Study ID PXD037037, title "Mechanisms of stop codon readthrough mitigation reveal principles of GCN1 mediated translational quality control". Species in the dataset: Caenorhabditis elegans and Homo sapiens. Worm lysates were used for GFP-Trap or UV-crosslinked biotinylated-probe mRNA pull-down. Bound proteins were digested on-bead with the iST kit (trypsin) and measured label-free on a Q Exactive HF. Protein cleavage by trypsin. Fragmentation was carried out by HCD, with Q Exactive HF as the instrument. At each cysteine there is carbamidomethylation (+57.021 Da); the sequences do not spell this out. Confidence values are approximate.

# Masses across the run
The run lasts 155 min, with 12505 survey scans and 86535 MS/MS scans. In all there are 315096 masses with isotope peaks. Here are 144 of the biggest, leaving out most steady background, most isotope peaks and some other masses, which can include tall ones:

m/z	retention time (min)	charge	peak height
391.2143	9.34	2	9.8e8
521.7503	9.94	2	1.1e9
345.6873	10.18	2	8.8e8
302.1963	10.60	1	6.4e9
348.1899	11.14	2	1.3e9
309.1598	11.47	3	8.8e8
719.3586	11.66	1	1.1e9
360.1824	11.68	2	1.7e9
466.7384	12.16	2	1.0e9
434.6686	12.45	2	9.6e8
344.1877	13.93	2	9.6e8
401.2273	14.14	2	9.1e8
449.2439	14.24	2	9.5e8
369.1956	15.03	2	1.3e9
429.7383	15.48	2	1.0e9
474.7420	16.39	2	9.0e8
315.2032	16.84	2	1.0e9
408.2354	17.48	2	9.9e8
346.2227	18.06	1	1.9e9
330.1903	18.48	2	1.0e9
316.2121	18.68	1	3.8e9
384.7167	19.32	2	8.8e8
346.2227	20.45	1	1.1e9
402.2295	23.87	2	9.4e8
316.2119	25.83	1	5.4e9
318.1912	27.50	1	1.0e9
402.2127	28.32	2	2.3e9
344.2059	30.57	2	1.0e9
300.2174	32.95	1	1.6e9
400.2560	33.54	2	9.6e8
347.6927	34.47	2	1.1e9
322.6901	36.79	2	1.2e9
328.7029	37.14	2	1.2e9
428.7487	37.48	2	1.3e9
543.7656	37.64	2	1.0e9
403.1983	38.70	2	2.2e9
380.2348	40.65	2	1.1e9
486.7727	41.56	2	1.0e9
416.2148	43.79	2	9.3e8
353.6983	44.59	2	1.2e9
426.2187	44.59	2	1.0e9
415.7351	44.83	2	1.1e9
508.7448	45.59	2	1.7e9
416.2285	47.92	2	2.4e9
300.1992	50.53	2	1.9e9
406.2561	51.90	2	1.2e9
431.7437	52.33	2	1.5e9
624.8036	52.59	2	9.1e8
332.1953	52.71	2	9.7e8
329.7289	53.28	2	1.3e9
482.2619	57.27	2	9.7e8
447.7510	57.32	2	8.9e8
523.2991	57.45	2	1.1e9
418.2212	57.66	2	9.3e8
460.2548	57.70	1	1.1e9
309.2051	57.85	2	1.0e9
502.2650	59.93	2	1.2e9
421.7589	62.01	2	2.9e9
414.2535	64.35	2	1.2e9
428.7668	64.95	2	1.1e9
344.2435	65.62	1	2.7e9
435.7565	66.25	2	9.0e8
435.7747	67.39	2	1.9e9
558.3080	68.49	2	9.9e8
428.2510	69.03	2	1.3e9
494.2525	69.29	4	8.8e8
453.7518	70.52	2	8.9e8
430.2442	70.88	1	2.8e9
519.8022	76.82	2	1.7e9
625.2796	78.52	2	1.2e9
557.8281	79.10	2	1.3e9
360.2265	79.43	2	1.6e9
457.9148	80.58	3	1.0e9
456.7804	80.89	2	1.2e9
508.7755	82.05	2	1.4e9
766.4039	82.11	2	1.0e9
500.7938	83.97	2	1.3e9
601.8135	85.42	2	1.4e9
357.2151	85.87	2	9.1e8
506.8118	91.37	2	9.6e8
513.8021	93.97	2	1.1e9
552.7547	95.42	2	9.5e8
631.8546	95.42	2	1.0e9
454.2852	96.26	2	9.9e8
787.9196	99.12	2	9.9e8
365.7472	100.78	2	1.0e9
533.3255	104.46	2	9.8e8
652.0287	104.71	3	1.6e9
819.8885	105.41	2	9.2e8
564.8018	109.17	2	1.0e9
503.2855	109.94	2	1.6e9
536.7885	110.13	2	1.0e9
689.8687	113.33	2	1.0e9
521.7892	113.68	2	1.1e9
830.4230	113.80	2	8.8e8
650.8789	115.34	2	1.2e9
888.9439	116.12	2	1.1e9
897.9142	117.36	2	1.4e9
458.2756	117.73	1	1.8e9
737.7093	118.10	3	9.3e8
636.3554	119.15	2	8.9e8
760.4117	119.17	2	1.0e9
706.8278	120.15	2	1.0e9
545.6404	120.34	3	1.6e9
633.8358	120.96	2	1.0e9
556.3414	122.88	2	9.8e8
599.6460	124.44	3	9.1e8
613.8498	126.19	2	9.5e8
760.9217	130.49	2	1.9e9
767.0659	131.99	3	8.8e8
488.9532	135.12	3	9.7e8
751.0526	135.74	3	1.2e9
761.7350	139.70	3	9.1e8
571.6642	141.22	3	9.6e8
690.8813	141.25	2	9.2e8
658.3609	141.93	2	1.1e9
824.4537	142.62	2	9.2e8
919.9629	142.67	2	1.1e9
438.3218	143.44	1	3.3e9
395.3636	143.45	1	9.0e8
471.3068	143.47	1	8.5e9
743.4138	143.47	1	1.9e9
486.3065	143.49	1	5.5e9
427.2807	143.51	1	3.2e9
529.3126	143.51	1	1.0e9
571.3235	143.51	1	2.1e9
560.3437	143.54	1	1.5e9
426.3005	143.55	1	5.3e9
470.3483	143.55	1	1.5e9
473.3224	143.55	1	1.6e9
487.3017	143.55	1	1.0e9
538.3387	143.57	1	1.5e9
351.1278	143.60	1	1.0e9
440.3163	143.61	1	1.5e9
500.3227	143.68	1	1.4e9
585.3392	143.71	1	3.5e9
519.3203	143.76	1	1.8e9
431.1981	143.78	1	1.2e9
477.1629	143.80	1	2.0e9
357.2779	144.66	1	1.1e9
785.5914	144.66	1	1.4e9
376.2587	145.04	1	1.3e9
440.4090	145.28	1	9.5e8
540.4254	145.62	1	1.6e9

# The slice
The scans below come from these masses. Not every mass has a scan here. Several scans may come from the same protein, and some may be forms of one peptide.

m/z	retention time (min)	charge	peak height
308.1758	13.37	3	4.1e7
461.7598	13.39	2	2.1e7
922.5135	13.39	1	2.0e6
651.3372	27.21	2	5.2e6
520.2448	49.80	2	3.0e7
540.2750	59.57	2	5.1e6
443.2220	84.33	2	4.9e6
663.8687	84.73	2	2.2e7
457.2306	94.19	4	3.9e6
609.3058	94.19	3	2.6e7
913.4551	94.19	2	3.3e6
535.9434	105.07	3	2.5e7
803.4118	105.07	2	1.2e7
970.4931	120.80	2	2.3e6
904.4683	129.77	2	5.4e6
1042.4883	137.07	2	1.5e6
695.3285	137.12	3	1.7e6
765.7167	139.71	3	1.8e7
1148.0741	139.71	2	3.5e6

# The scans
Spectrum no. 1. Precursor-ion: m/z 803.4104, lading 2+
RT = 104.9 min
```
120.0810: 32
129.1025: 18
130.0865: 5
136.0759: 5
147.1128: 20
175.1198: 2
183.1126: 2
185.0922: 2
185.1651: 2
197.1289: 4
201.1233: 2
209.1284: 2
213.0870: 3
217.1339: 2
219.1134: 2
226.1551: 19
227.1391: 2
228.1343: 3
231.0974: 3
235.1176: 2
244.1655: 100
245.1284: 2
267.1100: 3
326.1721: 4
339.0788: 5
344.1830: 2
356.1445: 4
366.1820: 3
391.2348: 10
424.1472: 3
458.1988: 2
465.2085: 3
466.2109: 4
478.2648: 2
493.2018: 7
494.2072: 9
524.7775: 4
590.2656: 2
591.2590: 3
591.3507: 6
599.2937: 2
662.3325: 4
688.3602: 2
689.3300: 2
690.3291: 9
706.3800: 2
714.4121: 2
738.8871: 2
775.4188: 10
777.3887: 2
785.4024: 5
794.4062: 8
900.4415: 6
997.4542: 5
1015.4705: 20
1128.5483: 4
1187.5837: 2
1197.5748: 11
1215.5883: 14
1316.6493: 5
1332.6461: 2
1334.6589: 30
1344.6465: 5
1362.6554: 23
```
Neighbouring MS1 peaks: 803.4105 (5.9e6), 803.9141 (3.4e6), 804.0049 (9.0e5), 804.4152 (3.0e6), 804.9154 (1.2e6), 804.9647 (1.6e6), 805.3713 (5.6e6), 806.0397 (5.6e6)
Assignments: 147.1128 is y1, 244.1655 is y2, 391.2348 is y3, 478.2648 is y4, 591.3507 is y5, 706.3800 is y6, 524.7775 is y9++, 688.3602 is y12++, 738.8871 is y13++, 231.0974 is b2, 344.1830 is b3, 900.4415 is b8, 1015.4705 is b9, 1128.5483 is b10, 1215.5883 is b11, 1362.6554 is b12, 129.1025 is y1-H2O, 130.0865 is y1-NH3, 226.1551 is y2-H2O, 227.1391 is y2-NH3, 213.0870 is b2-H2O, 326.1721 is b3-H2O, 997.4542 is b9-H2O, 1197.5748 is b11-H2O, 599.2937 is b11-H2O++, 1344.6465 is b12-H2O, 1187.5837 is a11, 1334.6589 is a12, 794.4062 is precursor-H2O++, 183.1126 is internal LS-H2O, 201.1233 is internal LS, 217.1339 is internal FP-CO, 245.1284 is internal FP, 458.1988 is internal DRAD, 120.0810 is imm F
Candidate: ETLVDRADDLSFPK (firm, 99%)
From: Pyruvate carboxylase 1 (pyc-1, O17732)

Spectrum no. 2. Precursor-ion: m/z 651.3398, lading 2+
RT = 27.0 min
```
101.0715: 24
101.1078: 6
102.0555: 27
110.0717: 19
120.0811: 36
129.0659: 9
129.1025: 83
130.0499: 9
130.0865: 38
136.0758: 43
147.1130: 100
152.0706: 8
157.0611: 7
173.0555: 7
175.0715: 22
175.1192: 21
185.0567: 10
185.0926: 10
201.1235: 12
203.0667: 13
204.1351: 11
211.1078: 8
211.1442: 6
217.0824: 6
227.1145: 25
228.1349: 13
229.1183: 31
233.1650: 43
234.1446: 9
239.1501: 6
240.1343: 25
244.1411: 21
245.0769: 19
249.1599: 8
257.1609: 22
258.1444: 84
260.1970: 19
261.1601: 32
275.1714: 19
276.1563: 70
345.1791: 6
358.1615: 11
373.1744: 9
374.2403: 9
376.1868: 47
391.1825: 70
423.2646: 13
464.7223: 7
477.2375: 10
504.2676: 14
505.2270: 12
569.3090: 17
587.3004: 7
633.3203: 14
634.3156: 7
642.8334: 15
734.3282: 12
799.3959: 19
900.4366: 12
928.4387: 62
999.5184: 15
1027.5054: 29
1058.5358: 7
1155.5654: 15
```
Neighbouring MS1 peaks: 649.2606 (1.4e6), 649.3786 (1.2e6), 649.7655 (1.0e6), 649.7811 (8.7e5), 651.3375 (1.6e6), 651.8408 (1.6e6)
Assignments: 147.1130 is y1, 275.1714 is y2, 374.2403 is y3, 1058.5358 is y9, 244.1411 is b2, 569.3090 is b5, 799.3959 is b7, 928.4387 is b8, 464.7223 is b8++, 1027.5054 is b9, 1155.5654 is b10, 129.1025 is y1-H2O, 130.0865 is y1-NH3, 257.1609 is y2-H2O, 258.1444 is y2-NH3, 227.1145 is b2-NH3, 999.5184 is a9, 358.1615 is internal EEV, 101.0715 is imm Q, 101.1078 is imm K, 102.0555 is imm E
Candidate: SRPIDTEEVQK (firm, 99%)
From: Platelet-derived growth factor (PDGF) family profile domain-containing protein (pvf-1, Q9N413)

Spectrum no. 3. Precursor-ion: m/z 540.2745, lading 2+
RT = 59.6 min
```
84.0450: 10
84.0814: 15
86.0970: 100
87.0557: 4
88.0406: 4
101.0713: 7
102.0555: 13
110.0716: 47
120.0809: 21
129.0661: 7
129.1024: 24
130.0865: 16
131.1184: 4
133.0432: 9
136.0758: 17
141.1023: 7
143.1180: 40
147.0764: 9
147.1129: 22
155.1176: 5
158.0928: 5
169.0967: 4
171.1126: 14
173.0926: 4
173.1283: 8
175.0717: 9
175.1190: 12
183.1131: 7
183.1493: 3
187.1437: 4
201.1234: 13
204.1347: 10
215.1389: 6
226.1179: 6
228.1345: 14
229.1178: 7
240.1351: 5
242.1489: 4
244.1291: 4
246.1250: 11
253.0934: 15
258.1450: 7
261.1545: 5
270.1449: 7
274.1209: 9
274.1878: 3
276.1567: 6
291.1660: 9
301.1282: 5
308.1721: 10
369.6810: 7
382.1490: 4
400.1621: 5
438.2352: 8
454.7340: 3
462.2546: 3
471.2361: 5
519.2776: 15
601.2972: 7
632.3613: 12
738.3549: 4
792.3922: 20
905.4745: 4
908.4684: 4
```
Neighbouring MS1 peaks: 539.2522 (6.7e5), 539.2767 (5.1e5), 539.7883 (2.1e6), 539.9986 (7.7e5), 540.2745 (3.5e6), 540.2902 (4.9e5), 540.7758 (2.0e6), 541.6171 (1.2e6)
Assignments: 147.1129 is y1, 276.1567 is y2, 462.2546 is y4, 519.2776 is y5, 632.3613 is y6, 792.3922 is y7, 905.4745 is y8, 175.0717 is b2, 129.1024 is y1-H2O, 130.0865 is y1-NH3, 258.1450 is y2-H2O, 308.1721 is y6-NH3++, 270.1449 is b3-H2O, 147.0764 is a2, 226.1179 is internal GSV-H2O, 244.1291 is internal GSV, 84.0450 is imm E-H2O, 84.0814 is imm K-NH3, 86.0970 is imm L/I, 102.0555 is imm E, 133.0432 is imm C(cam)
Candidate: SSICIGSVEK (firm, 99%)
From: T20D4.11-like domain-containing protein (CELE_F59E11.7, O16759)

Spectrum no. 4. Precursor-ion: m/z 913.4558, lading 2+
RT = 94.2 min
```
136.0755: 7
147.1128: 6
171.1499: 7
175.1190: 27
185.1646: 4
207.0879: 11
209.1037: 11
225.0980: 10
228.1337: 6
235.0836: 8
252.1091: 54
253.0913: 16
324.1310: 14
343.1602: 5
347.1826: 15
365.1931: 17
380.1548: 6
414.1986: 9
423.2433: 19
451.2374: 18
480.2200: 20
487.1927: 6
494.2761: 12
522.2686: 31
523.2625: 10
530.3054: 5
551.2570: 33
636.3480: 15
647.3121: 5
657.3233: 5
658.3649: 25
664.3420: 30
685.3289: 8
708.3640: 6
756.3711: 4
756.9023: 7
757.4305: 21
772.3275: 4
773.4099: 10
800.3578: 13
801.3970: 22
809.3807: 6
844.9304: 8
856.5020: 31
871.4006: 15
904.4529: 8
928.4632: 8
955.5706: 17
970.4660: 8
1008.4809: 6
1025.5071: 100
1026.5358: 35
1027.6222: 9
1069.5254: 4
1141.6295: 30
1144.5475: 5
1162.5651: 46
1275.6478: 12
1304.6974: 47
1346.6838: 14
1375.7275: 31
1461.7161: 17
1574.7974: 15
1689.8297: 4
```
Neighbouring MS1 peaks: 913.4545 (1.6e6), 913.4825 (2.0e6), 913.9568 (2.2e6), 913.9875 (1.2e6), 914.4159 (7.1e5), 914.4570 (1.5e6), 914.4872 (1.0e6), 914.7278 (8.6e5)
Assignments: 175.1190 is y1, 708.3640 is y6, 1025.5071 is y9, 1162.5651 is y10, 1275.6478 is y11, 1346.6838 is y12, 1461.7161 is y13, 1574.7974 is y14, 844.9304 is y15++, 252.1091 is b2, 365.1931 is b3, 480.2200 is b4, 551.2570 is b5, 664.3420 is b6, 801.3970 is b7, 1008.4809 is y9-NH3, 1144.5475 is y10-H2O, 235.0836 is b2-NH3, 347.1826 is b3-H2O, 647.3121 is b6-NH3, 523.2625 is a5, 636.3480 is a6, 773.4099 is a7, 904.4529 is precursor-H2O++, 228.1337 is internal NI, 343.1602 is internal NID, 414.1986 is internal NIDA, 136.0755 is imm Y
Candidate: HNIDAIHPGYGFLSER (firm, 99%)
From: Pyruvate carboxylase 1 (pyc-1, O17732)
Another precursor seems to contribute: VVDHAYDAVVVGAGGAGLR (2+), giving 522.2686 is b5, 530.3054 is y6, 658.3649 is y8, 685.3289 is b6, 757.4305 is y9, 800.3578 is b7, 856.5020 is y10, 871.4006 is b8, 955.5706 is y11, 970.4660 is b9, 1069.5254 is b10, 1141.6295 is y13, 1304.6974 is y14, 1375.7275 is y15

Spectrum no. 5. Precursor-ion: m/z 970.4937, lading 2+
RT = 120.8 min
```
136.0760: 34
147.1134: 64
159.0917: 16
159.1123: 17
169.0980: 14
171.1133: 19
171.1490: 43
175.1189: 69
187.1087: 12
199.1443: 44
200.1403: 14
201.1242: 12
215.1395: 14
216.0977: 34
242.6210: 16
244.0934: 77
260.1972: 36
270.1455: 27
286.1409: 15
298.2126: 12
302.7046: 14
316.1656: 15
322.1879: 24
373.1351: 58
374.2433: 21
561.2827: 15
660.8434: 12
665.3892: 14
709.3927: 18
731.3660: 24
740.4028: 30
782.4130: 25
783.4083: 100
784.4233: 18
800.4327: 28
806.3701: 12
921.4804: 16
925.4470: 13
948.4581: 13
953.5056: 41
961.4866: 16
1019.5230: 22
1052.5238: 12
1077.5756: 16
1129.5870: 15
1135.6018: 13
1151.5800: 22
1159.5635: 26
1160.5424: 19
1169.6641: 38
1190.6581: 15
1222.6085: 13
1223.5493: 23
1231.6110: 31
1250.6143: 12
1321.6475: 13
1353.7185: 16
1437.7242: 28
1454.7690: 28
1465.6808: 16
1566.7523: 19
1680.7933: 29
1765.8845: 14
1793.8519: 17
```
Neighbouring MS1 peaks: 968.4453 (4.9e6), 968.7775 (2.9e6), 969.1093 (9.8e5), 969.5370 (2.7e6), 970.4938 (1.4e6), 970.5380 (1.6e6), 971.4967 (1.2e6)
Assignments: 147.1134 is y1, 260.1972 is y2, 374.2433 is y3, 709.3927 is y6, 921.4804 is y8, 1077.5756 is y9, 1190.6581 is y10, 1353.7185 is y11, 1454.7690 is y12, 784.4233 is y13++, 244.0934 is b2, 373.1351 is b3, 1019.5230 is b8, 1231.6110 is b10, 1465.6808 is b12, 1566.7523 is b13, 1680.7933 is b14, 1793.8519 is b15, 1437.7242 is y12-NH3, 216.0977 is a2, 1765.8845 is a15, 961.4866 is precursor-H2O++, 136.0760 is imm Y
Candidate: NEELTYLRPDSFTNLK (firm, 99%)
From: Corrinoid adenosyltransferase MMAB (mmab-1, Q18218)

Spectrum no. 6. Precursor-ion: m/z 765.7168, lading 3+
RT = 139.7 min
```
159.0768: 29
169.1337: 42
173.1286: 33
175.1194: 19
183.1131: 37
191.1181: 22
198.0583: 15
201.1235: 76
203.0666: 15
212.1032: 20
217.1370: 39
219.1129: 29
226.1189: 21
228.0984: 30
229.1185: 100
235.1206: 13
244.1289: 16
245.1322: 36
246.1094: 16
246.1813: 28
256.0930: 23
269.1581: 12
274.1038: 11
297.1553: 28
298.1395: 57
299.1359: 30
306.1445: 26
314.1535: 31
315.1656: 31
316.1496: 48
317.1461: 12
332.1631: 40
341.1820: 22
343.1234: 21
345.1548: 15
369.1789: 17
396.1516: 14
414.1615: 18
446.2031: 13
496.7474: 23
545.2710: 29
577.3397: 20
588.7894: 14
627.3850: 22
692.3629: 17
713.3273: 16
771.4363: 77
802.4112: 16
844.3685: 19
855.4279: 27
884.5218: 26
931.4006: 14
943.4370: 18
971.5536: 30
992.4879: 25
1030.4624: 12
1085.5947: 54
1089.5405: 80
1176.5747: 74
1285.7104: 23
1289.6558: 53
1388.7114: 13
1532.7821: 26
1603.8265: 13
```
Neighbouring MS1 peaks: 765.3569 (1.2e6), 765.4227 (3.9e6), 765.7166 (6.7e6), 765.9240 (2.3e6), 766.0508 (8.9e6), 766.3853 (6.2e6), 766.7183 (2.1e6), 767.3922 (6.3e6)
Assignments: 246.1813 is y2, 577.3397 is y5, 692.3629 is y6, 855.4279 is y7, 992.4879 is y8, 496.7474 is y8++, 1089.5405 is y9, 545.2710 is y9++, 1176.5747 is y10, 588.7894 is y10++, 1289.6558 is y11, 1532.7821 is y14, 1603.8265 is y15, 802.4112 is y15++, 229.1185 is b2, 316.1496 is b3, 298.1395 is b3-H2O, 369.1789 is b4-H2O, 201.1235 is a2, 159.0768 is internal SA, 191.1181 is internal AF-CO, 203.0666 is internal DS, 219.1129 is internal AF, 226.1189 is internal GSV-H2O, 228.0984 is internal SAS-H2O, 235.1206 is internal PH, 244.1289 is internal GSV, 246.1094 is internal SAS, 256.0930 is internal DSA-H2O, 274.1038 is internal DSA, 306.1445 is internal SAF, 315.1656 is internal AGSV, 317.1461 is internal SASA, 713.3273 is internal PHYDSL
Candidate: LDSASAFAGSVISPHYDSLMVK (firm, 99%)
From: Pyruvate carboxylase 1 (pyc-1, O17732)
Another precursor seems to contribute: LMSINSLGSPEILR (2+), giving 175.1194 is y1, 245.1322 is b2, 332.1631 is b3, 627.3850 is y5, 771.4363 is y7, 884.5218 is y8, 971.5536 is y9, 1085.5947 is y10, 1285.7104 is y12

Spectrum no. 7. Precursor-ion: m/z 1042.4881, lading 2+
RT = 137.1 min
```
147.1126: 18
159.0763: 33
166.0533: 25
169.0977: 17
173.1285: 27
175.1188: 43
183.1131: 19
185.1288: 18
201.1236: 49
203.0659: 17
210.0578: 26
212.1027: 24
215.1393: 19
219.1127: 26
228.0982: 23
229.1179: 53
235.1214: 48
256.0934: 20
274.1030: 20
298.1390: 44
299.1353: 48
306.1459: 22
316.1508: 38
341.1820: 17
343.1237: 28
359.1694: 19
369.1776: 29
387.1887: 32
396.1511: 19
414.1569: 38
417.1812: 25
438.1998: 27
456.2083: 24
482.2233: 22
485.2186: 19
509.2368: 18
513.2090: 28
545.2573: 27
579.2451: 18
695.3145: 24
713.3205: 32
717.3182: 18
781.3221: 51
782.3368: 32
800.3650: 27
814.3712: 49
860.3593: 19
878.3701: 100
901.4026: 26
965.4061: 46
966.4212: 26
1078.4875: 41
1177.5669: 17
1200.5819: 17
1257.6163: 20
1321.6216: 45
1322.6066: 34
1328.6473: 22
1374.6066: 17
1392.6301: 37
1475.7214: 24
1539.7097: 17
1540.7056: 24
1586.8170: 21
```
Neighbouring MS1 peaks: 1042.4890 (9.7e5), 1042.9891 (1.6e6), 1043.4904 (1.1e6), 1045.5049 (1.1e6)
Against scan 6, this peptide measures about 211.17 Da lighter. Recurring here: scan 6's b2 and b3. Shifted by that mass: scan 6's y8 to 781.3221 (y6 here), y9 to 878.3701 (y7 here), y10 to 965.4061 (y8 here), y11 to 1078.4875 (y9 here), y14 to 1321.6216 (y12 here).
Assignments: 166.0533 is y1, 781.3221 is y6, 878.3701 is y7, 965.4061 is y8, 1078.4875 is y9, 1177.5669 is y10, 1321.6216 is y12, 1392.6301 is y13, 1539.7097 is y14, 229.1179 is b2, 316.1508 is b3, 387.1887 is b4, 545.2573 is b6, 215.1393 is y2-CH4SO, 717.3182 is y6-CH4SO, 814.3712 is y7-CH4SO, 860.3593 is y7-H2O, 901.4026 is y8-CH4SO, 1257.6163 is y12-CH4SO, 1328.6473 is y13-CH4SO, 1475.7214 is y14-CH4SO, 298.1390 is b3-H2O, 369.1776 is b4-H2O, 456.2083 is b5-H2O, 201.1236 is a2, 256.0934 is internal DSA-H2O, 274.1030 is internal DSA, 306.1459 is internal SAF, 485.2186 is internal SPHY, 513.2090 is internal PHYD, 1540.7056 is y14 13C
Candidate: LDSASAFAGSVISPHYDSLM(+15.99) (good, 95%)
From: Pyruvate carboxylase 1 (pyc-1, O17732)

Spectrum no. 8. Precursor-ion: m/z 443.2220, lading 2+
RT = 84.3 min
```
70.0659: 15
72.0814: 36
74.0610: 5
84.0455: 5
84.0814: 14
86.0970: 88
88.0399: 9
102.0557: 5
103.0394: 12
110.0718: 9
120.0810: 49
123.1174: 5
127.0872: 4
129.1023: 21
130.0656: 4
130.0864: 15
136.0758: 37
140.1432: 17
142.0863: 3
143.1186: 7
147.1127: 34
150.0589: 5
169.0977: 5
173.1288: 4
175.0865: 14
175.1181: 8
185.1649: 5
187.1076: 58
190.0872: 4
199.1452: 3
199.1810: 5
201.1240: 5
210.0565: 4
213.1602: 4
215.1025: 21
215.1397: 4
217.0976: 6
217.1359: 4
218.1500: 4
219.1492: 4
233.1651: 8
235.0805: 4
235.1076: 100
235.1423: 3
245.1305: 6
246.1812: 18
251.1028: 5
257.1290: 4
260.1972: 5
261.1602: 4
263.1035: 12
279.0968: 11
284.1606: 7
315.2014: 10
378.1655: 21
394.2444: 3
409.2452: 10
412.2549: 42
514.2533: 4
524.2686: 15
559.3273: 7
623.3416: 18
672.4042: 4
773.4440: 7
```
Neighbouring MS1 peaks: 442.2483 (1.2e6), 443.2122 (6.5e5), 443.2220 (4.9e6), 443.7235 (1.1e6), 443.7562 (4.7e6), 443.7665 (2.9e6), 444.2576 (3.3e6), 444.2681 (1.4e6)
Assignments: 147.1127 is y1, 246.1812 is y2, 409.2452 is y3, 524.2686 is y4, 623.3416 is y5, 263.1035 is b2, 129.1023 is y1-H2O, 130.0864 is y1-NH3, 88.0399 is a1, 235.1076 is a2, 378.1655 is internal VDY, 72.0814 is imm V, 84.0814 is imm K-NH3, 120.0810 is imm F, 136.0758 is imm Y
Candidate: DFVDYVK (good, 85%)
From: DDRGK domain-containing protein 1 (ufbp-1, P34623)
Another precursor seems to contribute: DVLFPPAK (2+), giving 215.1025 is b2, 218.1500 is y2, 315.2014 is y3, 412.2549 is y4, 559.3273 is y5, 672.4042 is y6

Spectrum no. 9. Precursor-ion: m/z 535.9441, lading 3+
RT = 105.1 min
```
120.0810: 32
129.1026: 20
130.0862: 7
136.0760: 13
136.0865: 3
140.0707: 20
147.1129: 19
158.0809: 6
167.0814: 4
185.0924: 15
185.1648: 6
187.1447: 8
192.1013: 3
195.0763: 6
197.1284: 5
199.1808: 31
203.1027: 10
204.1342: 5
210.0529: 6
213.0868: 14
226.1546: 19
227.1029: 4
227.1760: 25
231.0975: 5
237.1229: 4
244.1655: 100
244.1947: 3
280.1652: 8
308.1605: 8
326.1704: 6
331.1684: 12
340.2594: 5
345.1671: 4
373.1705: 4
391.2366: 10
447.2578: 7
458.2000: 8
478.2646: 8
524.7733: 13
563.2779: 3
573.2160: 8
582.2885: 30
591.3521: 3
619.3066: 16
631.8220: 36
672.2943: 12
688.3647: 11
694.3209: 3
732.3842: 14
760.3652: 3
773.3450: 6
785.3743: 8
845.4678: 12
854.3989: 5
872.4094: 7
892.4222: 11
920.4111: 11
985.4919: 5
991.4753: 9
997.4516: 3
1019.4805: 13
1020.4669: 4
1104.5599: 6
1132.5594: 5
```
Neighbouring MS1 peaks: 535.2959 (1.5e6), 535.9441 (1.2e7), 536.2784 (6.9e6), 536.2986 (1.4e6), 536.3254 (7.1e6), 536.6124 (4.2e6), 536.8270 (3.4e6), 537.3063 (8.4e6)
Same neutral mass as scan 1, in a different charge state and at about the same time. Recurring here: that scan's b2, y1, y2, y3, y4, y5, y9++ and y12++.
Assignments: 147.1129 is y1, 244.1655 is y2, 391.2366 is y3, 478.2646 is y4, 591.3521 is y5, 524.7733 is y9++, 582.2885 is y10++, 631.8220 is y11++, 688.3647 is y12++, 231.0975 is b2, 129.1026 is y1-H2O, 130.0862 is y1-NH3, 226.1546 is y2-H2O, 213.0868 is b2-H2O, 326.1704 is b3-H2O, 997.4516 is b9-H2O, 203.1027 is a2, 458.2000 is internal DRAD, 120.0810 is imm F
Candidate: ETLVDRADDLSFPK (firm, 99%)
From: Pyruvate carboxylase 1 (pyc-1, O17732)

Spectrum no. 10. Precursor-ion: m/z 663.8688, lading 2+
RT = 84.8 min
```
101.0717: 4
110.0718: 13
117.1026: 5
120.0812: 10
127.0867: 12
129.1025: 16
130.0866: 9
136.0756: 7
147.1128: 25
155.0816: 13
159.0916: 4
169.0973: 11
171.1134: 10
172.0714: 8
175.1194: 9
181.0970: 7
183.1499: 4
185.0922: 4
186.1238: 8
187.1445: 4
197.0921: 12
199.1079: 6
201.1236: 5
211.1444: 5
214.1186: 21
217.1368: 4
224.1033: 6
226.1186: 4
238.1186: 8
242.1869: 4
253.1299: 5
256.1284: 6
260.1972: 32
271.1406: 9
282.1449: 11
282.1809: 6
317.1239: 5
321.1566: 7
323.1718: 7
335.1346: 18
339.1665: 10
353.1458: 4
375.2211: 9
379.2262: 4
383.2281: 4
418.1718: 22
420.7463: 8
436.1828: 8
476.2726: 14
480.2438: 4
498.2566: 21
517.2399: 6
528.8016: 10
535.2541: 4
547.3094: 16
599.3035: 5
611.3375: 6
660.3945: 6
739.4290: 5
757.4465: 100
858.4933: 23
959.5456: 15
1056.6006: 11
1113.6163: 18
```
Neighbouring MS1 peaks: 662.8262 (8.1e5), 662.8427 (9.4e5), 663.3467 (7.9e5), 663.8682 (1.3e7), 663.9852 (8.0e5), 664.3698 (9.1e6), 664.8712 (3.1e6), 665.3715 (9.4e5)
Assignments: 147.1128 is y1, 260.1972 is y2, 375.2211 is y3, 476.2726 is y4, 547.3094 is y5, 660.3945 is y6, 757.4465 is y7, 379.2262 is y7++, 858.4933 is y8, 959.5456 is y9, 1056.6006 is y10, 528.8016 is y10++, 1113.6163 is y11, 214.1186 is b2, 271.1406 is b3, 129.1025 is y1-H2O, 130.0866 is y1-NH3, 242.1869 is y2-H2O, 739.4290 is y7-H2O, 420.7463 is y8-H2O++, 197.0921 is b2-NH3, 253.1299 is b3-H2O, 186.1238 is a2, 127.0867 is internal GP-CO, 155.0816 is internal GP, 171.1134 is internal PT-CO, 172.0714 is internal NG, 181.0970 is internal PT-H2O, 183.1499 is internal PL-CO, 199.1079 is internal PT, 211.1444 is internal PL, 238.1186 is internal GPT-H2O, 256.1284 is internal GPT, 282.1809 is internal PLA, 383.2281 is internal TPLA, 498.2566 is internal PLATD, 611.3375 is internal PLATDL
Candidate: VNGPTTPLATDLK (firm, 99%)
From: Pyruvate carboxylase 1 (pyc-1, O17732)

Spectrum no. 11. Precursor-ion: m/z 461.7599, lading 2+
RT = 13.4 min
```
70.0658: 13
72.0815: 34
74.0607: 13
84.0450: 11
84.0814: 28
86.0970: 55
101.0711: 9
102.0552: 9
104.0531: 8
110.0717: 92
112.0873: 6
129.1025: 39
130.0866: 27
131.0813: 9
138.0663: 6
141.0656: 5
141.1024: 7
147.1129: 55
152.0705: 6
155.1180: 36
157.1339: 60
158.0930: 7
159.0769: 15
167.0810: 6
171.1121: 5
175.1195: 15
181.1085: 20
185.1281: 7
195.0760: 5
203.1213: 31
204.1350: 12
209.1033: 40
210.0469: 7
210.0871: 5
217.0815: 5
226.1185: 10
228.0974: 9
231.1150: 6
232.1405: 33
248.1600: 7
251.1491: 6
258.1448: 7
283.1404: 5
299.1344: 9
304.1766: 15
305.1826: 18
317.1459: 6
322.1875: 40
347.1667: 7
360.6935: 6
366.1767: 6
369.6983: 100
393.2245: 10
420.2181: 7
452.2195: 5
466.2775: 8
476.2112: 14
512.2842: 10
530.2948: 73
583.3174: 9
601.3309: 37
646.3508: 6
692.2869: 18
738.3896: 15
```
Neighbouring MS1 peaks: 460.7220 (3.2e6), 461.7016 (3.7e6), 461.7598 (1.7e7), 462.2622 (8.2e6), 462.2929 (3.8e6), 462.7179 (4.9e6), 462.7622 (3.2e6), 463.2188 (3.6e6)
Assignments: 147.1129 is y1, 248.1600 is y2, 305.1826 is y3, 530.2948 is y5, 601.3309 is y6, 738.3896 is y7, 369.6983 is y7++, 185.1281 is b2, 322.1875 is b3, 393.2245 is b4, 129.1025 is y1-H2O, 130.0866 is y1-NH3, 512.2842 is y5-H2O, 583.3174 is y6-H2O, 360.6935 is y7-H2O++, 304.1766 is b3-H2O, 157.1339 is a2, 131.0813 is internal GT-CO, 141.0656 is internal GT-H2O, 159.0769 is internal GT, 181.1085 is internal HA-CO, 209.1033 is internal HA, 226.1185 is internal PQ, 251.1491 is internal IH, 283.1404 is internal PQG, 70.0658 is imm P, 74.0607 is imm T, 84.0450 is imm Q-NH3, 84.0814 is imm K-NH3, 86.0970 is imm L/I, 101.0711 is imm Q, 110.0717 is imm H
Candidate: AIHAPQGTK (firm, 99%)
From: Pyruvate carboxylase 1 (pyc-1, O17732)

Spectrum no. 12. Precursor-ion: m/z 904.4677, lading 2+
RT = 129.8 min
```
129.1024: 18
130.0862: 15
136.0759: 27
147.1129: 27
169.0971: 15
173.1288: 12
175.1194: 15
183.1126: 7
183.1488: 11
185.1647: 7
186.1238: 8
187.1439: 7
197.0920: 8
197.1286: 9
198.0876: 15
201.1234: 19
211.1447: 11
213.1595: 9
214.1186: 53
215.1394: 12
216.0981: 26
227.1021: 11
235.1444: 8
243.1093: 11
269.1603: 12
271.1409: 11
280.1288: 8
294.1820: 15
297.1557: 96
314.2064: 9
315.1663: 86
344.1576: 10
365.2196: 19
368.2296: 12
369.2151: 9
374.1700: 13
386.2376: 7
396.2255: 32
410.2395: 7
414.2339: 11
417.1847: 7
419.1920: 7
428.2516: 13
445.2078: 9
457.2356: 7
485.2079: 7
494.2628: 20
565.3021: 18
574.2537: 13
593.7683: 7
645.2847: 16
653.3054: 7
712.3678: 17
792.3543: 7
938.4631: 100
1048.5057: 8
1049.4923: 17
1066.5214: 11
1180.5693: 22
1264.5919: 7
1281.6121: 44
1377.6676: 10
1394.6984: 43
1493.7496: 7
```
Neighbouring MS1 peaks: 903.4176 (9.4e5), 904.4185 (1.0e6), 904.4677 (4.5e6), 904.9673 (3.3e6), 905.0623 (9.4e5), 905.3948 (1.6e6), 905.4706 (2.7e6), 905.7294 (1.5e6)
Assignments: 147.1129 is y1, 294.1820 is y2, 365.2196 is y3, 494.2628 is y4, 565.3021 is y5, 712.3678 is y6, 938.4631 is y8, 1066.5214 is y9, 1180.5693 is y10, 1281.6121 is y11, 1394.6984 is y12, 214.1186 is b2, 315.1663 is b3, 414.2339 is b4, 129.1024 is y1-H2O, 130.0862 is y1-NH3, 1048.5057 is y9-H2O, 1049.4923 is y9-NH3, 1264.5919 is y11-NH3, 1377.6676 is y12-NH3, 197.0920 is b2-NH3, 297.1557 is b3-H2O, 396.2255 is b4-H2O, 186.1238 is a2, 386.2376 is a4, 173.1288 is internal TV-CO, 183.1126 is internal TV-H2O, 185.1647 is internal VL-CO, 187.1439 is internal LT-CO, 197.1286 is internal LT-H2O, 198.0876 is internal NT-H2O, 201.1234 is internal TV, 213.1595 is internal VL, 215.1394 is internal LT, 216.0981 is internal NT, 227.1021 is internal PE, 243.1093 is internal NQ, 314.2064 is internal TVL, 344.1576 is internal TNQ, 374.1700 is internal PEF, 419.1920 is internal FAEA, 428.2516 is internal NTVL, 445.2078 is internal PEFA, 574.2537 is internal PEFAE, 645.2847 is internal PEFAEA
Candidate: VNTVLTNQPEFAEAFK (firm, 99%)
From: Neprilysin-1 (nep-1, Q18673)

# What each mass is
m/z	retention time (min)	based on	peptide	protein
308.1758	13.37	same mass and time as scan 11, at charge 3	AIHAPQGTK	pyc-1
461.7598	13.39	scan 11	AIHAPQGTK	pyc-1
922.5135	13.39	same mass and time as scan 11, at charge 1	AIHAPQGTK	pyc-1
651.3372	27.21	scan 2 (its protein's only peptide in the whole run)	SRPIDTEEVQK	pvf-1 (rests on one peptide)
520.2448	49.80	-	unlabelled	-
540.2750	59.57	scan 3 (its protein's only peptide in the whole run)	SSICIGSVEK	T20D4.11-like domain-containing protein (O16759) (rests on one peptide)
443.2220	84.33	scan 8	DFVDYVK	ufbp-1
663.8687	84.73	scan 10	VNGPTTPLATDLK	pyc-1
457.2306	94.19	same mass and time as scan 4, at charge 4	HNIDAIHPGYGFLSER	pyc-1
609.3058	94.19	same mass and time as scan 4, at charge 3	HNIDAIHPGYGFLSER	pyc-1
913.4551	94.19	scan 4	HNIDAIHPGYGFLSER	pyc-1
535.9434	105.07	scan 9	ETLVDRADDLSFPK	pyc-1
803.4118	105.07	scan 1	ETLVDRADDLSFPK	pyc-1
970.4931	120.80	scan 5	NEELTYLRPDSFTNLK	mmab-1
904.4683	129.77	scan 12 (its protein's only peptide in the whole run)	VNTVLTNQPEFAEAFK	nep-1 (rests on one peptide)
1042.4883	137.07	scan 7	LDSASAFAGSVISPHYDSLM(+15.99)	pyc-1
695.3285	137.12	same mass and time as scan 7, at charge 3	LDSASAFAGSVISPHYDSLM(+15.99)	pyc-1
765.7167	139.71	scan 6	LDSASAFAGSVISPHYDSLMVK	pyc-1
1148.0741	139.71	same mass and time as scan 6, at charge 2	LDSASAFAGSVISPHYDSLMVK	pyc-1

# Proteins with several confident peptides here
- Scans 1, 4, 6, 7, 9, 10 and 11: 6 peptides of Pyruvate carboxylase 1 (pyc-1, O17732). These scans cover residues 104-119, 402-423, 504-516, 925-938 and 1155-1163 of its 1175 residues.